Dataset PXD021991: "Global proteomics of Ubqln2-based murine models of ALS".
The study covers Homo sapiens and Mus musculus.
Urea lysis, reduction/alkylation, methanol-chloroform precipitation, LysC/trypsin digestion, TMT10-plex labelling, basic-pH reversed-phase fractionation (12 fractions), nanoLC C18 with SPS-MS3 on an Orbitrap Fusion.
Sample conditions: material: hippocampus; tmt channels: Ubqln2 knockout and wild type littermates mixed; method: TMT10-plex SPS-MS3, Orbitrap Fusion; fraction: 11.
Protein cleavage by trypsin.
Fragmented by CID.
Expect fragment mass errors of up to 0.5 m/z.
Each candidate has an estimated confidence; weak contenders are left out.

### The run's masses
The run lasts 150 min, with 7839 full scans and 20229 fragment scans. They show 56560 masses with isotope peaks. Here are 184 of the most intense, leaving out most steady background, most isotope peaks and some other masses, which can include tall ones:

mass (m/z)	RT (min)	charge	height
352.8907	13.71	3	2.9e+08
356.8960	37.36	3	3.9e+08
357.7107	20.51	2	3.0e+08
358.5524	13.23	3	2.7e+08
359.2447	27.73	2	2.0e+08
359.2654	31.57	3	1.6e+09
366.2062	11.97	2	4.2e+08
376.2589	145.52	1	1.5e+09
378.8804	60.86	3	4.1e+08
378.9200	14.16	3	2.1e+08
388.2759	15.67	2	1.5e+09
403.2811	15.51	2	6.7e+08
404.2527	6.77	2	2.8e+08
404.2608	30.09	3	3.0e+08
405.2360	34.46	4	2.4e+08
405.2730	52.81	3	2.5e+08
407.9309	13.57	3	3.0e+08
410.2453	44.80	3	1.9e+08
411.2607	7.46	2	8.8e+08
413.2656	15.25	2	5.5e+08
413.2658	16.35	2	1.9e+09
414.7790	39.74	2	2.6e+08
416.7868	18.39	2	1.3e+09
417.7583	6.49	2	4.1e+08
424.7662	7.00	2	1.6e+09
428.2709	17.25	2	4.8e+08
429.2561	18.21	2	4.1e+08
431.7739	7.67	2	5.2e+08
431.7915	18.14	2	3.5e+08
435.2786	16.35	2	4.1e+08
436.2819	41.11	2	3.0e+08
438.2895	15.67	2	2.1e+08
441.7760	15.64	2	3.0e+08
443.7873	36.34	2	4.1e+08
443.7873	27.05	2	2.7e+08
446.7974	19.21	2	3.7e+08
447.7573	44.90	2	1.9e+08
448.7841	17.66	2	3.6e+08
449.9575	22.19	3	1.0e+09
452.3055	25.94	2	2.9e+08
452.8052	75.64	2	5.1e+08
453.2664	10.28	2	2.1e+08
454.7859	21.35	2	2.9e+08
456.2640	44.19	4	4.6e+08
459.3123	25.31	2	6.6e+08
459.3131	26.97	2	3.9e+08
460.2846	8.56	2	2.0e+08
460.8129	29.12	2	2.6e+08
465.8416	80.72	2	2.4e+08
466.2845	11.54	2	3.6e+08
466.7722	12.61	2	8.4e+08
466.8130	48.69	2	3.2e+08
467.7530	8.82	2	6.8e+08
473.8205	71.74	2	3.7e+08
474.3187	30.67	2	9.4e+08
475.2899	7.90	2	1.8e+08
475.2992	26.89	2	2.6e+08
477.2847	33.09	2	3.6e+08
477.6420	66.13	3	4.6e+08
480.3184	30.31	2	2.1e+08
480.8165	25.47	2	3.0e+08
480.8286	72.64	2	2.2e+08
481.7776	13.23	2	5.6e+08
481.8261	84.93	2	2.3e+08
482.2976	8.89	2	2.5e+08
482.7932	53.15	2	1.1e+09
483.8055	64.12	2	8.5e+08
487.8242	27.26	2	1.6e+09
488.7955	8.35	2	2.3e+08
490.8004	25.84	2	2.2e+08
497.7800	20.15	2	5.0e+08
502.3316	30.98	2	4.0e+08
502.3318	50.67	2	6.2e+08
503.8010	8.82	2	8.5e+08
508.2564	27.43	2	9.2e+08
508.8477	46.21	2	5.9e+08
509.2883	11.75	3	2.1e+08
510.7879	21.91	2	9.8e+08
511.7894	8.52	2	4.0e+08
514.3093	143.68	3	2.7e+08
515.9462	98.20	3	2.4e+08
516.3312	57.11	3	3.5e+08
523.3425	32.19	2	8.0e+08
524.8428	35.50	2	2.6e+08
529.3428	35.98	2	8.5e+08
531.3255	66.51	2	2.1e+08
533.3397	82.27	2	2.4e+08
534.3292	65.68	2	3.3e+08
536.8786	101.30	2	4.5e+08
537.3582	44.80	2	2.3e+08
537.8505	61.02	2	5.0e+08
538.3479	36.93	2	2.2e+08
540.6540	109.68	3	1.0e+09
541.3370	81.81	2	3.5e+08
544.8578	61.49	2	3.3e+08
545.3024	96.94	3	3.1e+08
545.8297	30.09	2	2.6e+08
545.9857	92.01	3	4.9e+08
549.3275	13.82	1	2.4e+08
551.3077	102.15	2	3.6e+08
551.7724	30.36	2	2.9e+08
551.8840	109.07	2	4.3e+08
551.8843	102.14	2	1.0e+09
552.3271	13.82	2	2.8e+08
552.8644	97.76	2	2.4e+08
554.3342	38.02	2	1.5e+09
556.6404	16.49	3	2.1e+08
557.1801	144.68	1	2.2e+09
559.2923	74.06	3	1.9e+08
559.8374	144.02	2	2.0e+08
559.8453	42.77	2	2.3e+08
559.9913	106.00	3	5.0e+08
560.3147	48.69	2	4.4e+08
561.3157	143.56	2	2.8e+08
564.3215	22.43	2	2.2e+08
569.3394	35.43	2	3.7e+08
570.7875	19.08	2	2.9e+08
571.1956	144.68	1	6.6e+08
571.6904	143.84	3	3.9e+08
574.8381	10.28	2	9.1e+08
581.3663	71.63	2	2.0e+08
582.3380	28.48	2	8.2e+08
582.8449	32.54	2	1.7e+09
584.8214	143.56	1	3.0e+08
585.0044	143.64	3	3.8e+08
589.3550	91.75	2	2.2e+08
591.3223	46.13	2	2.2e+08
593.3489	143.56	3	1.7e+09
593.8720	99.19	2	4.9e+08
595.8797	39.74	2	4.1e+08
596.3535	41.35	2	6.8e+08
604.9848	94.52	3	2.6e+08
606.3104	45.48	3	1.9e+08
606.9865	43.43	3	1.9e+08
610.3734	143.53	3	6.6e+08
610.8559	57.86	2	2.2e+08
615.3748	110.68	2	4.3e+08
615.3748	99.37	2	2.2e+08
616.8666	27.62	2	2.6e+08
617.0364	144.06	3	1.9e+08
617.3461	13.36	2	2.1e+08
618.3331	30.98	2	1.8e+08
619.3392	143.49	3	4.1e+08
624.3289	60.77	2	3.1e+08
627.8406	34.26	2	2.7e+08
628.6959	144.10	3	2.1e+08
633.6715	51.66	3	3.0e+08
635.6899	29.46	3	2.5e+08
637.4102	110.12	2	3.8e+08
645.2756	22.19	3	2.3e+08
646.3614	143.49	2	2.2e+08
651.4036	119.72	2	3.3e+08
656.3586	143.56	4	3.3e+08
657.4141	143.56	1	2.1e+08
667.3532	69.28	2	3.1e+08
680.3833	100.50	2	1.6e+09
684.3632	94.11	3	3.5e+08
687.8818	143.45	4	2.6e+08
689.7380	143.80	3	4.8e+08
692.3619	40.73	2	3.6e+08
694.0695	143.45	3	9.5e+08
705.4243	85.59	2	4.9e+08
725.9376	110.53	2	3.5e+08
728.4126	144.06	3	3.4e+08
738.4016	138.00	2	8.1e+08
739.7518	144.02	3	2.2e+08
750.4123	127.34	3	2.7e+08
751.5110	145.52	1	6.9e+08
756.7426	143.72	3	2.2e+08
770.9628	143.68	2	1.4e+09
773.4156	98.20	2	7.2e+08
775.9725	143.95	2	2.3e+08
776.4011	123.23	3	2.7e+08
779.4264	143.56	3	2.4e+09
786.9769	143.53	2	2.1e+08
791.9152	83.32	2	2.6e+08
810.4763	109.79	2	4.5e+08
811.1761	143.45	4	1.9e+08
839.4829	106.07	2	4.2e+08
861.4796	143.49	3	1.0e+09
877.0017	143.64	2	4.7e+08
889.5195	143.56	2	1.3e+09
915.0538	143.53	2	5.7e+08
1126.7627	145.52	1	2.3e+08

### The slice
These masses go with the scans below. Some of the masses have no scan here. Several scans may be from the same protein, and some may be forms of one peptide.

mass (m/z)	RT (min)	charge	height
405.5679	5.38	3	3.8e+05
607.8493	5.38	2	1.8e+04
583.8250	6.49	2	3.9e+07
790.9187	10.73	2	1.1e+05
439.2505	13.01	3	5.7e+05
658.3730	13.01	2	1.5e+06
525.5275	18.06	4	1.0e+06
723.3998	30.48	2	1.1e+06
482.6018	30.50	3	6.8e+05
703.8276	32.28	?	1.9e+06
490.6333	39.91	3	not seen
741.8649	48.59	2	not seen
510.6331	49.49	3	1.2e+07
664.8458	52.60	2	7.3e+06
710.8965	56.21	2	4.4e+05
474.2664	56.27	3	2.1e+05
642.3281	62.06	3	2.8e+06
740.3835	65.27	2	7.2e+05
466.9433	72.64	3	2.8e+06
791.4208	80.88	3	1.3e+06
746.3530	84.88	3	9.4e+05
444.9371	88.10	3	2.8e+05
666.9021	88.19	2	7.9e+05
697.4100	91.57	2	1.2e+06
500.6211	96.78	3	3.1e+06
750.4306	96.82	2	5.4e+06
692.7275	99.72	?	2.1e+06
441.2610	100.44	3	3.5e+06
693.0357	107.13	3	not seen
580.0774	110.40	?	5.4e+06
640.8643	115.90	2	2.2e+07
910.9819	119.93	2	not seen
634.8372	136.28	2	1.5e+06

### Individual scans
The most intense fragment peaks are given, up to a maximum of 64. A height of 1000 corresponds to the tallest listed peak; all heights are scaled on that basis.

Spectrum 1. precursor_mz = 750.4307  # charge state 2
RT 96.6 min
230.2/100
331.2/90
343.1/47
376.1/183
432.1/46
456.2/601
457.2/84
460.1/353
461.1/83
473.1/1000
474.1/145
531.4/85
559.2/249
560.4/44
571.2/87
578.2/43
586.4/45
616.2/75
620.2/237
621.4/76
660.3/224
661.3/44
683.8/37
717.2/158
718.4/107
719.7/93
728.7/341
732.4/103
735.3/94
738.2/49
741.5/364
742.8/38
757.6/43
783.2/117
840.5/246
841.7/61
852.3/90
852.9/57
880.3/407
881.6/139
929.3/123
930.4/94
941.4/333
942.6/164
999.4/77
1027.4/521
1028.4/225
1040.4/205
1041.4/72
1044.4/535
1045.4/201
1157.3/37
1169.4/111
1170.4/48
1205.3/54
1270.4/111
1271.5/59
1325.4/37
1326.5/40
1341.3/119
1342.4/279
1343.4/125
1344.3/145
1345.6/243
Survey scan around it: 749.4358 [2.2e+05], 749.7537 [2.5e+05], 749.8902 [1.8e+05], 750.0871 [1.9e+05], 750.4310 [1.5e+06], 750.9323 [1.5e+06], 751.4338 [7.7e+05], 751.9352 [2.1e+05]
Peak assignments:
331.2,b1
376.1,y1
432.1,a2
456.2,y2-NH3
457.2,y2-NH3 isotope
460.1,b2
461.1,b2 isotope
473.1,y2
474.1,y2 isotope
559.2,b3
560.4,b3 isotope
620.2,y3
621.4,y3 isotope
660.3,b4
661.3,b4 isotope
717.2,b5
741.5,precursor-H2O 2+
783.2,y4
840.5,y5
852.3,a6
880.3,b6
941.4,y6
942.6,y6 isotope
999.4,a7
1027.4,b7
1028.4,b7 isotope
1040.4,y7
1041.4,y7 isotope
1169.4,y8
1170.4,y8 isotope
Suggested sequence: [TMT6plex]-TEVTGYFPK[TMT6plex]
Match confidence: 99%
Source protein: Lysosomal alpha-glucosidase (Gaa, P70699)

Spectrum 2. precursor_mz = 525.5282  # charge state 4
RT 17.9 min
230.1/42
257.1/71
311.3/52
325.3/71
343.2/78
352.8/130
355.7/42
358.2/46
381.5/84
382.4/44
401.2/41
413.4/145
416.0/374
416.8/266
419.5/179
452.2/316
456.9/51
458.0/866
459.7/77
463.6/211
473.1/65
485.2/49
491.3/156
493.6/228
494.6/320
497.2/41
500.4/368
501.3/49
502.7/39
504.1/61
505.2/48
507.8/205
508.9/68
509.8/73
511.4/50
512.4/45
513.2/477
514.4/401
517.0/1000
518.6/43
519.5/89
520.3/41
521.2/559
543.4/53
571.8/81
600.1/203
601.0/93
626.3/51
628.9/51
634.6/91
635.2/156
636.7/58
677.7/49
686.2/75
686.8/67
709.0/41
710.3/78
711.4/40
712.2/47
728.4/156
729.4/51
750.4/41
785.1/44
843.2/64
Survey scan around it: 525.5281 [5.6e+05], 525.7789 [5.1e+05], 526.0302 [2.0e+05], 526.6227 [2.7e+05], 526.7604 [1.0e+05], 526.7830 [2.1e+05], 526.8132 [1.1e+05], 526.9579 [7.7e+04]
Peak assignments:
416.0,y3
419.5,b7 3+
458.0,b8 3+
500.4,b9 3+
513.2,y4
521.2,precursor-H2O 4+
571.8,b6 2+
600.1,y5
601.0,y5 isotope
628.9,b7 2+
635.2,y11 2+
686.2,b8 2+
710.3,y6-H2O
728.4,y6
729.4,y6 isotope
750.4,b9 2+
843.2,y7
Suggested sequence: [TMT6plex]-K[TMT6plex]EDSHSNDQSPQIR
Match confidence: 99%
Source protein: Echinoderm microtubule-associated protein-like 4 (Eml4, Q3UMY5)

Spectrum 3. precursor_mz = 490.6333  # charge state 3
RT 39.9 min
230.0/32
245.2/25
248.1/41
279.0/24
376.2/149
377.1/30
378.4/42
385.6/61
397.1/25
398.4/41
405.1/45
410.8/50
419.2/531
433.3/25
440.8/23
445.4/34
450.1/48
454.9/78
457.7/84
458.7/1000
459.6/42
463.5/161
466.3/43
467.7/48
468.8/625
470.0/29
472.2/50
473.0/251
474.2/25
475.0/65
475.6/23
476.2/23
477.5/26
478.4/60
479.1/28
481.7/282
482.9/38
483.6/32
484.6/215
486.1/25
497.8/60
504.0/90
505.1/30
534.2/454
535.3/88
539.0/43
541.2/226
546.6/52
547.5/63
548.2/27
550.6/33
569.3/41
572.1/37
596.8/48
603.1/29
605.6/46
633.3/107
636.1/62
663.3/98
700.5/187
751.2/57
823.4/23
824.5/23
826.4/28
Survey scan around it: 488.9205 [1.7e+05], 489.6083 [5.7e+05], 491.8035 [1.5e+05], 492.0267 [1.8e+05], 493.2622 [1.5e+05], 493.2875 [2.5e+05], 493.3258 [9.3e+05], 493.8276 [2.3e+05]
Peak assignments:
376.2,y1
377.1,y1 isotope
419.2,b5 2+
463.5,y2
468.8,b6 2+
484.6,precursor-H2O 3+
504.0,b7 2+
534.2,y3
535.3,y3 isotope
572.1,b3
633.3,y4
700.5,b4
Suggested sequence: [TMT6plex]-QTLQHVASK[TMT6plex]
Match confidence: 99%
Source protein: A-kinase anchor protein 9 (Akap9, Q70FJ1)

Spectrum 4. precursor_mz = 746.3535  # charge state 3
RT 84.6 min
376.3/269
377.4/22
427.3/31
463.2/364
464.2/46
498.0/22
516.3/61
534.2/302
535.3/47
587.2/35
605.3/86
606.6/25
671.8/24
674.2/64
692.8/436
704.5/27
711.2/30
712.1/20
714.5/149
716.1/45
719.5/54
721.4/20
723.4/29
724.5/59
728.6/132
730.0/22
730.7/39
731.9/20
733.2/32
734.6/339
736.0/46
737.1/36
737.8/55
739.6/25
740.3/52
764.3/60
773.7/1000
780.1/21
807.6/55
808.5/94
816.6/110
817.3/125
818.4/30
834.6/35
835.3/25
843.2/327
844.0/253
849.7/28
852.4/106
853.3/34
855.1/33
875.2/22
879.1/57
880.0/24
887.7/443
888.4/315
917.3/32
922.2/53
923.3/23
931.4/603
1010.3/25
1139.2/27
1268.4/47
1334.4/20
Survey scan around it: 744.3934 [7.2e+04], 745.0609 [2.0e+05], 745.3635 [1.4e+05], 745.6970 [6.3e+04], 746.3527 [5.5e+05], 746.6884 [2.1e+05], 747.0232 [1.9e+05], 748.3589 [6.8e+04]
Peak assignments:
376.3,y1
377.4,y1 isotope
463.2,y2
516.3,y3-H2O
534.2,y3
605.3,y4
671.8,y10 2+
773.7,b11 2+
817.3,b12 2+
852.4,b13 2+ or y13 2+
888.4,b14 2+
931.4,b15 2+
1010.3,b7
1268.4,b9
Suggested sequence: [TMT6plex]-SFANMDDEENYSAASK[TMT6plex]
Match confidence: 99%
Source protein: Centromere/kinetochore protein zw10 homolog (Zw10, O54692)

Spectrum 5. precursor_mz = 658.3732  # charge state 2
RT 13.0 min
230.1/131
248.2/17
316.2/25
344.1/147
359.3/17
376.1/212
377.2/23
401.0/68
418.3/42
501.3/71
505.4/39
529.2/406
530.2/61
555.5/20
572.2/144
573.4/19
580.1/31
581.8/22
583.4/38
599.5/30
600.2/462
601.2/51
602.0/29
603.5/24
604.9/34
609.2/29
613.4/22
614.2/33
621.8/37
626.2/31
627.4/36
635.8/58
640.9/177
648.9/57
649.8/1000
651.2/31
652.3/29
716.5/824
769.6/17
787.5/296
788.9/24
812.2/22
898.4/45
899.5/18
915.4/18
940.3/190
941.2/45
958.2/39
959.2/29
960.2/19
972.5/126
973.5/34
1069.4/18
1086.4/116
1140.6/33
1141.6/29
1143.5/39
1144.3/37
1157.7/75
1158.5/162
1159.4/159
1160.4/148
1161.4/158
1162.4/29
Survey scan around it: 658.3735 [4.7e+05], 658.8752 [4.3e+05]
Peak assignments:
316.2,a1
344.1,b1
376.1,y1
377.2,y1 isotope
401.0,b2
501.3,a3
505.4,y2
529.2,b3
530.2,b3 isotope
572.2,a4
600.2,b4
716.5,y4
787.5,y5
898.4,y6-NH3
899.5,y6-NH3 isotope
940.3,b7
941.2,b7 isotope
972.5,y7
973.5,y7 isotope
Suggested sequence: [TMT6plex]-NGQAPNEK[TMT6plex]
Match confidence: 99%
Source protein: Cilia- and flagella-associated protein 298 (Cfap298, Q8BL95)

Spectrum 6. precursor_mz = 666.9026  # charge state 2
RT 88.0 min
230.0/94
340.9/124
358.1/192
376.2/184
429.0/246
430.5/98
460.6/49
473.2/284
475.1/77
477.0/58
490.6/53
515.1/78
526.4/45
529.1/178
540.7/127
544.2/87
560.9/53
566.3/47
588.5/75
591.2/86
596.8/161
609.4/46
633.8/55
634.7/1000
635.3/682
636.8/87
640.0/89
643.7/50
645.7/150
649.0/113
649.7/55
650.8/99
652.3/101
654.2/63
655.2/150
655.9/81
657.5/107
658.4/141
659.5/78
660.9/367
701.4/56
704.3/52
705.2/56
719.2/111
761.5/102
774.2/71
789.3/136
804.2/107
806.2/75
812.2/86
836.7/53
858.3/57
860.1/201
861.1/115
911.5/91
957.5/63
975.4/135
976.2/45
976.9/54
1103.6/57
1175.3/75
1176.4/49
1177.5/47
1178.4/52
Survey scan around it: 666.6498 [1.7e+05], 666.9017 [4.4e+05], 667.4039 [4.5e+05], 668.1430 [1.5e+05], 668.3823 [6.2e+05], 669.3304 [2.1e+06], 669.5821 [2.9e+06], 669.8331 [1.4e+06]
Peak assignments:
358.1,y1-H2O
376.2,y1
473.2,y2
529.1,b3
544.2,y3
655.2,y4-H2O
789.3,b5
804.2,y5
860.1,b6
861.1,b6 isotope
957.5,b7
Suggested sequence: [TMT6plex]-SLVMEAPK[TMT6plex]
Match confidence: 99%
Source protein: Delta-sarcoglycan (Sgcd, P82347)

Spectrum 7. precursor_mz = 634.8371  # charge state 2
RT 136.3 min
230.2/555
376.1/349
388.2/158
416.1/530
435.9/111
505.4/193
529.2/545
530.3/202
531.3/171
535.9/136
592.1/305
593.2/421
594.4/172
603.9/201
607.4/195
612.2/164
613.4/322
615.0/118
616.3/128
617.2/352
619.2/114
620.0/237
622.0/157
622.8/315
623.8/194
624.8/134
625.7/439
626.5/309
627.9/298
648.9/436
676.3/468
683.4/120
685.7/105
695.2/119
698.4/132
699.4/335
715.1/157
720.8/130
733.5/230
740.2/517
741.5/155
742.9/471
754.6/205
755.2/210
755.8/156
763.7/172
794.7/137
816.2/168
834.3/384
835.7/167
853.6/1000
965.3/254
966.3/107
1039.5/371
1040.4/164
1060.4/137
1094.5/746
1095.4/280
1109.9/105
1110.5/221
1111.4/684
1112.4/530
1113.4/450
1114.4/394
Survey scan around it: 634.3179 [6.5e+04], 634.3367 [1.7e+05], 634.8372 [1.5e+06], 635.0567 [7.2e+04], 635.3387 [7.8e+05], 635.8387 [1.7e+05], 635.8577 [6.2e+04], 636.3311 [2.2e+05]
Peak assignments:
388.2,a1
416.1,b1
529.2,b2
530.3,b2 isotope
593.2,y5
625.7,precursor-H2O 2+
676.3,b3
740.2,y6
834.3,b5
965.3,b6
966.3,b6 isotope
1094.5,b7
1095.4,b7 isotope
Suggested sequence: [TMT6plex]-WLFGTMER
Match confidence: 99%
Source protein: Choline/ethanolamine kinase (Chkb, O55229)

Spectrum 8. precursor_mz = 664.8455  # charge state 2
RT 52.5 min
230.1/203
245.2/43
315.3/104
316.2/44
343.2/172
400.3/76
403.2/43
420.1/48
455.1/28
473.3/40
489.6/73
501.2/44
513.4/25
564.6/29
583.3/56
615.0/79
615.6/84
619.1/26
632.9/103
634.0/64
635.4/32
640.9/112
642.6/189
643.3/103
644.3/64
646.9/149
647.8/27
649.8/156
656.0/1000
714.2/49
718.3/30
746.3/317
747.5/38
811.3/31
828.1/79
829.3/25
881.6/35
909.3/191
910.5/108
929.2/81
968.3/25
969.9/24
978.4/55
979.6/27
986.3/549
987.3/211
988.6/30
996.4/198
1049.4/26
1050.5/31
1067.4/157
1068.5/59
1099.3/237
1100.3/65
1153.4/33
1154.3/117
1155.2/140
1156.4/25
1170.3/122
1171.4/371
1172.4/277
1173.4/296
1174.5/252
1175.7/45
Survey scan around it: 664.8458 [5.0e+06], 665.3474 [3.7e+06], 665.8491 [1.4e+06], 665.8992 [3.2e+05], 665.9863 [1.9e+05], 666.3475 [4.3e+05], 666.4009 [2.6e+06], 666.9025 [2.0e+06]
Peak assignments:
315.3,a1
343.2,b1
400.3,b2
420.1,y4
473.3,a3
501.2,b3
583.3,y5
656.0,precursor-H2O 2+
714.2,y6
718.3,a5
746.3,b5
747.5,b5 isotope
811.3,y7-NH3
909.3,b6
910.5,b6 isotope
929.2,y8
968.3,y9-H2O
978.4,b7-H2O
986.3,y9
987.3,y9 isotope
996.4,b7
1049.4,b8-H2O
1050.5,b8-NH3
1067.4,b8
1068.5,b8 isotope
Suggested sequence: [TMT6plex]-LGTNMYSASR
Match confidence: 99%
Source protein: Protein OSCP1 (Oscp1, Q8BHW2)

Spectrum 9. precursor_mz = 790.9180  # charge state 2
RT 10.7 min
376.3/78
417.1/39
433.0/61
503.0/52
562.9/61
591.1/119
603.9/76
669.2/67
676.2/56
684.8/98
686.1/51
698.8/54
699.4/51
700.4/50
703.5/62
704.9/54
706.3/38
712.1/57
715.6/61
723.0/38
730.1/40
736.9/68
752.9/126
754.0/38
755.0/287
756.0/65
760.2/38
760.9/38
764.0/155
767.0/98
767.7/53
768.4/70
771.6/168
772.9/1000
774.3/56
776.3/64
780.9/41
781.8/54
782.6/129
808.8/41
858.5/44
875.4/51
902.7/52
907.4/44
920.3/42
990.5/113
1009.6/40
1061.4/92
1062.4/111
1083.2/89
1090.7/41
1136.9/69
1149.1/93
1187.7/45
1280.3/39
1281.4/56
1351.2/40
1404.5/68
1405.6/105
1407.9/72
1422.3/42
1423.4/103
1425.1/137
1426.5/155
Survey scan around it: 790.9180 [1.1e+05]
Peak assignments:
376.3,y1
591.1,y4
771.6,b6-H2O
858.5,b7-H2O
990.5,b8
1061.4,b9
1187.7,b11-H2O
Suggested sequence: [TMT6plex]-AGSSEQSNASGK[TMT6plex]
Match confidence: 70%
Source protein: Isoform 3 of Ribosome quality control complex subunit TCF25 (Tcf25, Q8R3L2-3) (or a close relative), if the peptide is right

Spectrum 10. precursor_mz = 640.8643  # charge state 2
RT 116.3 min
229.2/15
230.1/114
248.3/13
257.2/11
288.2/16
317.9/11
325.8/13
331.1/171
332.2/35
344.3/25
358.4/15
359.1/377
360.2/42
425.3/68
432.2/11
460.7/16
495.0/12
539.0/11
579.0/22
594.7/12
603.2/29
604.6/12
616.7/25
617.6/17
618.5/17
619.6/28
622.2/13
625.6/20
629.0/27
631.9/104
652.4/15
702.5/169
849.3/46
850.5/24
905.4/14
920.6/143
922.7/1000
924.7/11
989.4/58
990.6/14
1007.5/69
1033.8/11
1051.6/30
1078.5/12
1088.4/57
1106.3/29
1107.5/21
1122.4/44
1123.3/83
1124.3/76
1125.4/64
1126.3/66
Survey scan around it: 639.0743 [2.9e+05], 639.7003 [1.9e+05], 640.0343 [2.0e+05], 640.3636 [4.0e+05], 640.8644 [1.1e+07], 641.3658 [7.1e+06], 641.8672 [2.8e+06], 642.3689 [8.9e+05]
Peak assignments:
331.1,a1
359.1,b1
360.2,b1 isotope
603.2,b3
631.9,precursor-H2O 2+
702.5,b4
849.3,b5
850.5,b5 isotope
920.6,b6
922.7,y8
989.4,b7-H2O
1007.5,b7
1088.4,b8-H2O
Suggested sequence: [TMT6plex]-EPFVFASVR
Match confidence: 99%
Source protein: Neurochondrin (Ncdn, Q9Z0E0)

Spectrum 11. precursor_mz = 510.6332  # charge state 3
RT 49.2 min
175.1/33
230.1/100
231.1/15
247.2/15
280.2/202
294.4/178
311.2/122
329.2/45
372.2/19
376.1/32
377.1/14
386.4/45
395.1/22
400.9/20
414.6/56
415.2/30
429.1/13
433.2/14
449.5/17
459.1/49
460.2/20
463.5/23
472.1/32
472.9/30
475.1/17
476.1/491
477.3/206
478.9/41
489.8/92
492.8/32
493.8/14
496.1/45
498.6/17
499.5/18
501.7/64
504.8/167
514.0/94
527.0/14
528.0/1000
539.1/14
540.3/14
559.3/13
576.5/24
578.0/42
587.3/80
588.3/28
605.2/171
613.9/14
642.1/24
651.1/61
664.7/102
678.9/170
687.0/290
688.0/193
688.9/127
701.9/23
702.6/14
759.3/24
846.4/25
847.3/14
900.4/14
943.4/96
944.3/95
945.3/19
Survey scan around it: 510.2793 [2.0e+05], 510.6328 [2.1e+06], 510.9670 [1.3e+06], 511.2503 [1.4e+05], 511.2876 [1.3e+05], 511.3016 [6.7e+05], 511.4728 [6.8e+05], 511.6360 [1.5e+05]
Peak assignments:
175.1,y1
386.4,b3 2+
459.1,y4-NH3
460.2,y4-NH3 isotope
472.1,y9 2+
476.1,y4
477.3,y4 isotope
504.8,precursor-H2O 3+
528.0,b6 2+
576.5,b7 2+
587.3,b1
588.3,b1 isotope
605.2,y5
678.9,b9 2+
759.3,y7
846.4,y8
847.3,y8 isotope
943.4,y9
Suggested sequence: [TMT6plex]-K[TMT6plex]PSGPEPGFR
Match confidence: 99%
Source protein: Protein OSCP1 (Oscp1, Q8BHW2)

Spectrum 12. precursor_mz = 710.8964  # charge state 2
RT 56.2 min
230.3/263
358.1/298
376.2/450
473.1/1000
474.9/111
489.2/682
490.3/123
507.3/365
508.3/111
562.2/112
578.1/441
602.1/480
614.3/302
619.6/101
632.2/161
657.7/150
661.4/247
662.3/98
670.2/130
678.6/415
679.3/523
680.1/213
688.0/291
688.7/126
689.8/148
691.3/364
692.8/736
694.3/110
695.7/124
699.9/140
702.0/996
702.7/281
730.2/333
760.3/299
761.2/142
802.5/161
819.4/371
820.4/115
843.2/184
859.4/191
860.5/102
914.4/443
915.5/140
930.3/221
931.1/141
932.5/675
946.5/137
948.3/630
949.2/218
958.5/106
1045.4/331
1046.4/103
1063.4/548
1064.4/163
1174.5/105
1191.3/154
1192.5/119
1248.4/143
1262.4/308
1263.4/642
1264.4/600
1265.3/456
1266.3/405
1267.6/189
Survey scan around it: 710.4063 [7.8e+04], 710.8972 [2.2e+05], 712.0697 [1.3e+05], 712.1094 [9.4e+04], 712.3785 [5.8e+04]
Peak assignments:
358.1,b1
376.2,y1
473.1,b2
474.9,y6 2+
489.2,y2-H2O
490.3,y2-H2O isotope
507.3,y2
508.3,y2 isotope
578.1,y3
602.1,b3
691.3,y4
702.0,precursor-H2O 2+
730.2,b4
819.4,y5
820.4,y5 isotope
843.2,b5
914.4,b6
915.5,b6 isotope
948.3,y6
949.2,y6 isotope
1045.4,b7
1063.4,y7
1064.4,y7 isotope
Suggested sequence: [TMT6plex]-QDEQLAMK[TMT6plex]
Match confidence: 99%
Source protein: Transient receptor potential cation channel subfamily M member 3 (Trpm3, J9SQF3)

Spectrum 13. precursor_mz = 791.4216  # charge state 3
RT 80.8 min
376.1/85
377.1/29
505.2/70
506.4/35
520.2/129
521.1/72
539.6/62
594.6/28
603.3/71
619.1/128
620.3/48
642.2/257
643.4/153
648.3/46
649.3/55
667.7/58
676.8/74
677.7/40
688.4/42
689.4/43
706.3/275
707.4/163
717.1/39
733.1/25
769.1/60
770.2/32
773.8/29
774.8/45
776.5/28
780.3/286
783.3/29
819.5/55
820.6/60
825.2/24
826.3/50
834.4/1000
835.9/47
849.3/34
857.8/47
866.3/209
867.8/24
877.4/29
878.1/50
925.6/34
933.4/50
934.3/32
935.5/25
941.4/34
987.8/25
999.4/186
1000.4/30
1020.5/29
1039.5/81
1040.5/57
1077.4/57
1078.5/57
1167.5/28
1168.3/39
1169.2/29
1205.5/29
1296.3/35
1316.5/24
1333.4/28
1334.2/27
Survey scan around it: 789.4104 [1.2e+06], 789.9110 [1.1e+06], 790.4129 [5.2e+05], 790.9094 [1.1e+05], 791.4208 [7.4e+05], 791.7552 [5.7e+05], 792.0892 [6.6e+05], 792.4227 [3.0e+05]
Peak assignments:
376.1,y1
377.1,y1 isotope
505.2,y2
520.2,b8 2+
603.3,y9 2+
619.1,y3
642.2,b4
648.3,b10 2+
676.8,b11 2+
706.3,y4
707.4,y4 isotope
773.8,y12 2+
819.5,y5
826.3,b6
834.4,b14 2+
866.3,y14 2+
877.4,b15 2+
933.4,y6
934.3,y6 isotope
999.4,b17 2+
1020.5,y7
1039.5,b8
1040.5,b8 isotope
1077.4,y8
1167.5,b9
1205.5,y9
Suggested sequence: [TMT6plex]-DSPLPSNVQQGSNISNEK[TMT6plex]
Match confidence: 99%
Source protein: TBC1 domain family member 8B (Tbc1d8b, A3KGB4)

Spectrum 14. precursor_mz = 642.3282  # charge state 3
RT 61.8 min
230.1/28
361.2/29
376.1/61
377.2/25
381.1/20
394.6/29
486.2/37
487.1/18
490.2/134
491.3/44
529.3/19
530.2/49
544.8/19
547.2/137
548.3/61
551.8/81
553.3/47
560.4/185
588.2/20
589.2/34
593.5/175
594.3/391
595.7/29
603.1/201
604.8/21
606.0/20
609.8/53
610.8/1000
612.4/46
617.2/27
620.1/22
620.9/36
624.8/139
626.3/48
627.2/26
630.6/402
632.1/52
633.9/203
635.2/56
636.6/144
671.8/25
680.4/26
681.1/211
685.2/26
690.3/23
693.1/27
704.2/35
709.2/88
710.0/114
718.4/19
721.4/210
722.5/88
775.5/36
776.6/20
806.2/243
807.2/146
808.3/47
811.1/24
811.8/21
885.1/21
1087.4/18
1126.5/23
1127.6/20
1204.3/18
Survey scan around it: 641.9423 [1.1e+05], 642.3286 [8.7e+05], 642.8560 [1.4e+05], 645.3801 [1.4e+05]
Peak assignments:
361.2,y5 2+
376.1,y1
490.2,y2
491.3,y2 isotope
530.2,y3-NH3
547.2,y3
548.3,y3 isotope
551.8,y9-NH3 2+ or y9-H2O 2+
553.3,b8 2+
560.4,y9 2+
593.5,b9-H2O 2+
603.1,b9 2+
636.6,precursor-H2O 3+
681.1,b11-H2O 2+ or b11-NH3 2+
693.1,b4
704.2,y5-NH3
709.2,b12-H2O 2+
721.4,y5
722.5,y5 isotope
806.2,b5
807.2,b5 isotope
Suggested sequence: [TMT6plex]-SDC[Carbamidomethyl]TLPDSVSSGNK[TMT6plex]
Match confidence: 99%
Source protein: Isoform 3 of Ribosome quality control complex subunit TCF25 (Tcf25, Q8R3L2-3) (or a close relative)

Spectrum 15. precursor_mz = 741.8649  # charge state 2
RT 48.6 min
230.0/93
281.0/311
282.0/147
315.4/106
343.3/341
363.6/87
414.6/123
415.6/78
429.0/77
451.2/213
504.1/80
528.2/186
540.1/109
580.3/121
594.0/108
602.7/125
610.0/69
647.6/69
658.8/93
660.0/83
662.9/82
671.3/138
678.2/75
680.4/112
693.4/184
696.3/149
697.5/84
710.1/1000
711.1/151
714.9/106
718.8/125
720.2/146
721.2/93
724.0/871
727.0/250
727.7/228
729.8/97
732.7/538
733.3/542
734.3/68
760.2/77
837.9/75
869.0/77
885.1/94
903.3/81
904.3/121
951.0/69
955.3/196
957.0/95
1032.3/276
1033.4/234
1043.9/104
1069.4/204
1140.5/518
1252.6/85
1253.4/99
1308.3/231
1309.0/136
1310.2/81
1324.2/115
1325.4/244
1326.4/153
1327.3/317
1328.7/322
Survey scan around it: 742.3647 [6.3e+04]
Peak assignments:
315.4,a1
343.3,b1
451.2,y3
528.2,b3
580.3,y4
732.7,precursor-H2O 2+
903.3,b6
955.3,y7
1032.3,b7
1069.4,y8
1140.5,y9
Suggested sequence: [TMT6plex]-LANSQC[Carbamidomethyl]EFER
Match confidence: 98%
Source protein: Bromodomain-containing protein 7 (Brd7, O88665)

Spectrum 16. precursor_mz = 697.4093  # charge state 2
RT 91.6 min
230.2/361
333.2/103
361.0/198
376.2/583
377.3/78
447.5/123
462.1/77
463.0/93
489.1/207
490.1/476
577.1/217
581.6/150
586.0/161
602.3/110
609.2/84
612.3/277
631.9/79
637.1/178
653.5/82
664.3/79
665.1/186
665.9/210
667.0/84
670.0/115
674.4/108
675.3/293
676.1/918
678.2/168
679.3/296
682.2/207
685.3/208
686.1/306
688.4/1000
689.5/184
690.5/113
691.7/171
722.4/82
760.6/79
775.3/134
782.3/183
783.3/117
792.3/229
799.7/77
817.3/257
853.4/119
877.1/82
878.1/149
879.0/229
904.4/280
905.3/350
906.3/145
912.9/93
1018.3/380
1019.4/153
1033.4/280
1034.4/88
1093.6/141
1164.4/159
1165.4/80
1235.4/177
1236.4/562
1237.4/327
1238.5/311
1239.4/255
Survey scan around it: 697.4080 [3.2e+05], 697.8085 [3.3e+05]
Peak assignments:
361.0,b1
376.2,y1
377.3,y1 isotope
462.1,a2
489.1,y2
490.1,b2
577.1,b3
602.3,y3
678.2,b4
688.4,precursor-H2O 2+
775.3,b5-NH3
792.3,b5
817.3,y5
904.4,y6
905.3,b6
906.3,b6 isotope
1018.3,b7
1019.4,b7 isotope
1033.4,y7
1034.4,y7 isotope
Suggested sequence: [TMT6plex]-MESTNLLK[TMT6plex]
Match confidence: 99%
Source protein: KICSTOR complex protein ITFG2 (Itfg2, Q91WI7)

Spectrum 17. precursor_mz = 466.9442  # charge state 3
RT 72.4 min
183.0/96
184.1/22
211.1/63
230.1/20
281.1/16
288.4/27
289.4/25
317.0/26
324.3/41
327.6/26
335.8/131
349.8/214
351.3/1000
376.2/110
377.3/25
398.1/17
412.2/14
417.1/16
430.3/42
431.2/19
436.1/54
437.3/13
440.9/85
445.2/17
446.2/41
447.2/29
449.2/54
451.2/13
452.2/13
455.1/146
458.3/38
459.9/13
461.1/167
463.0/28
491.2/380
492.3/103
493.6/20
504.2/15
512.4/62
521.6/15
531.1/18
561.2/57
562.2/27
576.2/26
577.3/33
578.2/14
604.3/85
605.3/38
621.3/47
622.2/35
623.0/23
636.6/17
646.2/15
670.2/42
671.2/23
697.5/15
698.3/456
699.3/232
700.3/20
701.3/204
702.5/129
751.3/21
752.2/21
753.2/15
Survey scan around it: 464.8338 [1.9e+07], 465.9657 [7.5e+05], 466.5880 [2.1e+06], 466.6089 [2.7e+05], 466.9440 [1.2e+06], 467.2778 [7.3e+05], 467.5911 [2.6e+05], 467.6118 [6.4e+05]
Peak assignments:
349.8,b4 2+
351.3,y4 2+
376.2,y1
377.3,y1 isotope
436.1,a2
455.1,b6 2+
461.1,precursor-H2O 3+
491.2,y2
492.3,y2 isotope
561.2,b3
562.2,b3 isotope
604.3,y3
605.3,y3 isotope
698.3,b4
699.3,b4 isotope
701.3,y4
Suggested sequence: [TMT6plex]-SFPHPIDK[TMT6plex]
Match confidence: 98%
Source protein: Son of sevenless homolog 1 (Sos1, Q62245)

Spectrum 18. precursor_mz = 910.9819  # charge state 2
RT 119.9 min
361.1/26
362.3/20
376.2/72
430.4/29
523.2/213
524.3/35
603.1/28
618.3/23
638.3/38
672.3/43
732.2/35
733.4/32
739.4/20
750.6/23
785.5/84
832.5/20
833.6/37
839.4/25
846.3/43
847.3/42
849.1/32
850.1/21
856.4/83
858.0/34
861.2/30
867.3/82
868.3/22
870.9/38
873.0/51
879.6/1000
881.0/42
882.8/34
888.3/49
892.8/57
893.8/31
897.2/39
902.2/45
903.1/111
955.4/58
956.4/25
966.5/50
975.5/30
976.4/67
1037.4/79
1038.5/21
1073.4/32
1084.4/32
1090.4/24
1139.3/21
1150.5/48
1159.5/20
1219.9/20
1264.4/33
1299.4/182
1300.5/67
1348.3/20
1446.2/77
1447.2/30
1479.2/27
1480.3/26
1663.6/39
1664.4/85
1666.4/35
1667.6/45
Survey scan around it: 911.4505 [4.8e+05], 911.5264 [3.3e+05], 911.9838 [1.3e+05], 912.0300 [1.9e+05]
Peak assignments:
361.1,b1
376.2,y1
618.3,y3
846.3,b5
975.5,y6
1299.4,b9-NH3
1300.5,b9-NH3 isotope
Suggested sequence: [TMT6plex]-MLEENPEMLEK[TMT6plex]
Match confidence: 90%
Source protein: FERM and PDZ domain-containing protein 4 (Frmpd4, A2AFR3)

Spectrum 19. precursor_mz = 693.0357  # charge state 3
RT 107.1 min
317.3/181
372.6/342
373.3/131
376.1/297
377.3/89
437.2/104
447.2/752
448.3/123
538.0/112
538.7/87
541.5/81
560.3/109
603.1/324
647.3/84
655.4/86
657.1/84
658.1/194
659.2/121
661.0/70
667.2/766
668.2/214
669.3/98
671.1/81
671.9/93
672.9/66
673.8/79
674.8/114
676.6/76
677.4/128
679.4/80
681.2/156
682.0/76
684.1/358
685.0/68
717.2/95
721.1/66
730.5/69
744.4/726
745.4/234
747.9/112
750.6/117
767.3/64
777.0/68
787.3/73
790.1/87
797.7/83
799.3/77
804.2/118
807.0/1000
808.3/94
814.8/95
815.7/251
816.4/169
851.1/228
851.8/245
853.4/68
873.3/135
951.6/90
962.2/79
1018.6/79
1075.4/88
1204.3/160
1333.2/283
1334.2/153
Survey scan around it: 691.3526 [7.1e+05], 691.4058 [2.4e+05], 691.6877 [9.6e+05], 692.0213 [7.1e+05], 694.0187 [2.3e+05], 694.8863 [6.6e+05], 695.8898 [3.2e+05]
Peak assignments:
372.6,y5 2+
376.1,y1
377.3,y1 isotope
437.2,y6 2+
447.2,y2
448.3,y2 isotope
538.0,b9 2+
560.3,y3
603.1,b10 2+
647.3,y4
667.2,b11 2+
744.4,y5
745.4,y5 isotope
804.2,y13 2+
807.0,b14-H2O 2+
815.7,b14 2+
851.8,b15 2+
873.3,y6
962.2,b8
1075.4,b9
1204.3,b10
Suggested sequence: [TMT6plex]-SPGTSMN[Deamidated]GLEEPSIAK[TMT6plex]
Match confidence: 95%
Source protein: [F-actin]-monooxygenase MICAL3 (Mical3, Q8CJ19)

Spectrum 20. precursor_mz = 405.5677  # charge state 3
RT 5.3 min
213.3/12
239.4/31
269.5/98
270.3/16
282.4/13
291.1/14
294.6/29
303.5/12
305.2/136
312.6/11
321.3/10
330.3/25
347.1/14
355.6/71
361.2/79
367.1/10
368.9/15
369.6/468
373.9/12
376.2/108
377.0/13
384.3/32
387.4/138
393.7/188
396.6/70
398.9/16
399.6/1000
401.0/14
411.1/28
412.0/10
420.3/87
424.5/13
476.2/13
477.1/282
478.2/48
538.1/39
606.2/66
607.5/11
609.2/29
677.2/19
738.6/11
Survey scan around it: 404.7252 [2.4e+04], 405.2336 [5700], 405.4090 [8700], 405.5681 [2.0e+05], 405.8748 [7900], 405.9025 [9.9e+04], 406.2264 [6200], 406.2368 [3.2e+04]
Peak assignments:
269.5,b3 2+
305.2,b4 2+
369.6,b5 2+
376.2,y1
377.0,y1 isotope
387.4,y5-H2O 2+ or y5-NH3 2+
396.6,y5 2+
399.6,precursor-H2O 3+
411.1,b6-H2O 2+
420.3,b6 2+
477.1,y2
478.2,y2 isotope
538.1,b3
606.2,y3
609.2,b4
Suggested sequence: [TMT6plex]-HGNAETK[TMT6plex]
Match confidence: 99%
Source protein: Isoform 3 of Ribosome quality control complex subunit TCF25 (Tcf25, Q8R3L2-3) (or a close relative)

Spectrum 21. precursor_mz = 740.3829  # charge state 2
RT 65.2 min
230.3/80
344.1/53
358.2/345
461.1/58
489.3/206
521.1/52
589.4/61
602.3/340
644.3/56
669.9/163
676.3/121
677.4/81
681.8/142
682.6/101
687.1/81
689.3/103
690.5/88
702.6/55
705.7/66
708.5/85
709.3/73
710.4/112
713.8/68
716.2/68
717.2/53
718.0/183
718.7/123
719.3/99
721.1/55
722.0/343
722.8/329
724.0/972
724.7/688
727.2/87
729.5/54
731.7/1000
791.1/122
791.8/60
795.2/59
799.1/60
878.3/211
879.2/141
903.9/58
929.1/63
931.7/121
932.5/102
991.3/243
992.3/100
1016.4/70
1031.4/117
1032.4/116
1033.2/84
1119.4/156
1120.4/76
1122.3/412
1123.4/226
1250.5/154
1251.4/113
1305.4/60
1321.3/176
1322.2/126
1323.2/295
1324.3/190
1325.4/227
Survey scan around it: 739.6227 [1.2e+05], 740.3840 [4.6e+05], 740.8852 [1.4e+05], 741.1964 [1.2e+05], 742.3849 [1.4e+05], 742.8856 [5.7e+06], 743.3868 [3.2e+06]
Peak assignments:
344.1,y2-NH3
358.2,b1
461.1,a2
489.3,b2
602.3,b3
689.3,b4
731.7,precursor-H2O 2+
791.1,y6
878.3,y7
879.2,y7 isotope
991.3,y8
992.3,y8 isotope
1119.4,b8
1120.4,b8 isotope
1122.3,y9
1123.4,y9 isotope
1305.4,b9
Suggested sequence: [TMT6plex]-QMLSNQTSWR
Match confidence: 99%
Source protein: Vesicle transport protein SEC20 (Bnip1, Q6QD59)

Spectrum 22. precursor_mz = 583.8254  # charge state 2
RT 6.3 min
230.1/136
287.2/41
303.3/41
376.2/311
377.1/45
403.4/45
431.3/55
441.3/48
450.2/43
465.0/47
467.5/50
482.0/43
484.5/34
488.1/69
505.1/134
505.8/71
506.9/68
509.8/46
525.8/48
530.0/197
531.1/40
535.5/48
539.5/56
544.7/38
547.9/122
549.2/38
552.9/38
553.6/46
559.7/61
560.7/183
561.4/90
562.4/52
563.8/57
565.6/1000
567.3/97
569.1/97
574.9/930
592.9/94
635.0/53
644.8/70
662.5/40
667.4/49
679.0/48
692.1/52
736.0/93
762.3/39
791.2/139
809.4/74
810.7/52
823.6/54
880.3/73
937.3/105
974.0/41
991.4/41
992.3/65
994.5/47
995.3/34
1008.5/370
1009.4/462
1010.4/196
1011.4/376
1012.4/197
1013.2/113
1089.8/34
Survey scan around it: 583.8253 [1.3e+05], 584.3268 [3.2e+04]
Peak assignments:
287.2,b1
376.2,y1
377.1,y1 isotope
488.1,b4
505.1,y2
574.9,precursor-H2O 2+
791.2,b7
880.3,y7
Suggested sequence: [TMT6plex]-GGSGSSEK[TMT6plex]
Match confidence: 99%
Source protein: Voltage-dependent calcium channel gamma-8 subunit (Cacng8, Q8VHW2)

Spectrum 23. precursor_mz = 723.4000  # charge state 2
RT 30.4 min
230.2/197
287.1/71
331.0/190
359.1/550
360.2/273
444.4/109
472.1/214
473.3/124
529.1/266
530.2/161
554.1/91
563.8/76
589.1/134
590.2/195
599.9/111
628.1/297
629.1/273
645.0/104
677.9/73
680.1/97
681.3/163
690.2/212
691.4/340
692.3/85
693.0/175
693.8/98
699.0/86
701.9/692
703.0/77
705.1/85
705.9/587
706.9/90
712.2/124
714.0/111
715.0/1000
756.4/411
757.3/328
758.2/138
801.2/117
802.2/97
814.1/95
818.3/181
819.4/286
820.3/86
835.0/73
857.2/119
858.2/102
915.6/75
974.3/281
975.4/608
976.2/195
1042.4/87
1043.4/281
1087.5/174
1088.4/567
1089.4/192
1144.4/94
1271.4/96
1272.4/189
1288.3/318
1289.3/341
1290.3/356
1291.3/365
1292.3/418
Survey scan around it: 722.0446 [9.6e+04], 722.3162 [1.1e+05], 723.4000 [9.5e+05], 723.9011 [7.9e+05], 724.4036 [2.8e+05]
Peak assignments:
331.0,a1
359.1,b1
472.1,b2
529.1,b3
589.1,y5
628.1,b4
690.2,y6
756.4,b5
801.2,y7-NH3
818.3,y7
857.2,b6
974.3,y9
1042.4,b8
1087.5,y10
1271.4,b10
Suggested sequence: [TMT6plex]-ELGVQTGQTQR
Match confidence: 99%
Source protein: Janus kinase and microtubule-interacting protein 1 (Jakmip1, Q8BVL9)

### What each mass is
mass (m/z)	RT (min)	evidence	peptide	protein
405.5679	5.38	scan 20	[TMT6plex]-HGNAETK[TMT6plex]	Tcf25 (or a close relative)
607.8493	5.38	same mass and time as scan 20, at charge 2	[TMT6plex]-HGNAETK[TMT6plex]	Tcf25 (or a close relative)
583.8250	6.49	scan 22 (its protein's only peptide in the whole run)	[TMT6plex]-GGSGSSEK[TMT6plex]	Cacng8 (rests on one peptide)
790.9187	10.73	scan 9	[TMT6plex]-AGSSEQSNASGK[TMT6plex] (uncertain)	Tcf25 (or a close relative), if the peptide is right
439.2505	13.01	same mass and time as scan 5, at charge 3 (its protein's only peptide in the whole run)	[TMT6plex]-NGQAPNEK[TMT6plex]	Cfap298 (rests on one peptide)
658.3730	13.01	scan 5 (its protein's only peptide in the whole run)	[TMT6plex]-NGQAPNEK[TMT6plex]	Cfap298 (rests on one peptide)
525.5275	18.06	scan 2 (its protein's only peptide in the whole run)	[TMT6plex]-K[TMT6plex]EDSHSNDQSPQIR	Eml4 (rests on one peptide)
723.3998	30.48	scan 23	[TMT6plex]-ELGVQTGQTQR	Jakmip1
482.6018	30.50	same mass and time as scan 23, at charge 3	[TMT6plex]-ELGVQTGQTQR	Jakmip1
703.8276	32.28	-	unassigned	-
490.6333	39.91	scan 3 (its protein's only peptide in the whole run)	[TMT6plex]-QTLQHVASK[TMT6plex]	Akap9 (rests on one peptide)
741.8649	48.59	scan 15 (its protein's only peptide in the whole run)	[TMT6plex]-LANSQC[Carbamidomethyl]EFER	Brd7 (rests on one peptide)
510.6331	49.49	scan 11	[TMT6plex]-K[TMT6plex]PSGPEPGFR	Oscp1
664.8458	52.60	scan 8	[TMT6plex]-LGTNMYSASR	Oscp1
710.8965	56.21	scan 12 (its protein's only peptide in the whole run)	[TMT6plex]-QDEQLAMK[TMT6plex]	Trpm3 (rests on one peptide)
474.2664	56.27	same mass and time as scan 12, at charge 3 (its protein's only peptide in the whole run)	[TMT6plex]-QDEQLAMK[TMT6plex]	Trpm3 (rests on one peptide)
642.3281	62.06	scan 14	[TMT6plex]-SDC[Carbamidomethyl]TLPDSVSSGNK[TMT6plex]	Tcf25 (or a close relative)
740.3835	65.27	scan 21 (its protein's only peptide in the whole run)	[TMT6plex]-QMLSNQTSWR	Bnip1 (rests on one peptide)
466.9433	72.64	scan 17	[TMT6plex]-SFPHPIDK[TMT6plex]	Sos1
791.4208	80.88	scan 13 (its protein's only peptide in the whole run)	[TMT6plex]-DSPLPSNVQQGSNISNEK[TMT6plex]	Tbc1d8b (rests on one peptide)
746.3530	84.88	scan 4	[TMT6plex]-SFANMDDEENYSAASK[TMT6plex]	Zw10
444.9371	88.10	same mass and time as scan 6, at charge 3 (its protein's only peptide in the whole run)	[TMT6plex]-SLVMEAPK[TMT6plex]	Sgcd (rests on one peptide)
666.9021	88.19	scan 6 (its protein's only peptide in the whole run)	[TMT6plex]-SLVMEAPK[TMT6plex]	Sgcd (rests on one peptide)
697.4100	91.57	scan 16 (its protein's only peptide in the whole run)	[TMT6plex]-MESTNLLK[TMT6plex]	Itfg2 (rests on one peptide)
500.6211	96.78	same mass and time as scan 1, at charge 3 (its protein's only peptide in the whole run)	[TMT6plex]-TEVTGYFPK[TMT6plex]	Gaa (rests on one peptide)
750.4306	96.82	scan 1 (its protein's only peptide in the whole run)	[TMT6plex]-TEVTGYFPK[TMT6plex]	Gaa (rests on one peptide)
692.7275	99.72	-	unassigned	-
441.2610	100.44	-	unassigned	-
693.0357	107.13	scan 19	[TMT6plex]-SPGTSMN[Deamidated]GLEEPSIAK[TMT6plex]	Mical3
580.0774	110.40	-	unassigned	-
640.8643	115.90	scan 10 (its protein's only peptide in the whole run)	[TMT6plex]-EPFVFASVR	Ncdn (rests on one peptide)
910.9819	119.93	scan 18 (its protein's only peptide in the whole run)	[TMT6plex]-MLEENPEMLEK[TMT6plex]	Frmpd4 (rests on one peptide)
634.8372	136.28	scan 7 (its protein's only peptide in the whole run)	[TMT6plex]-WLFGTMER	Chkb (rests on one peptide)

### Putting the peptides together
- Scans 8 and 11: 2 peptides of Protein OSCP1 (Oscp1, Q8BHW2). These scans cover residues 246-255 and 300-309 of its 379 residues.
- Scans 14 and 20: 2 peptides of Isoform 3 of Ribosome quality control complex subunit TCF25 (Tcf25, Q8R3L2-3). These scans cover residues 66-79 and 84-90 of its 611 residues. Each could also come from a close relative. Scan 9 may belong here too.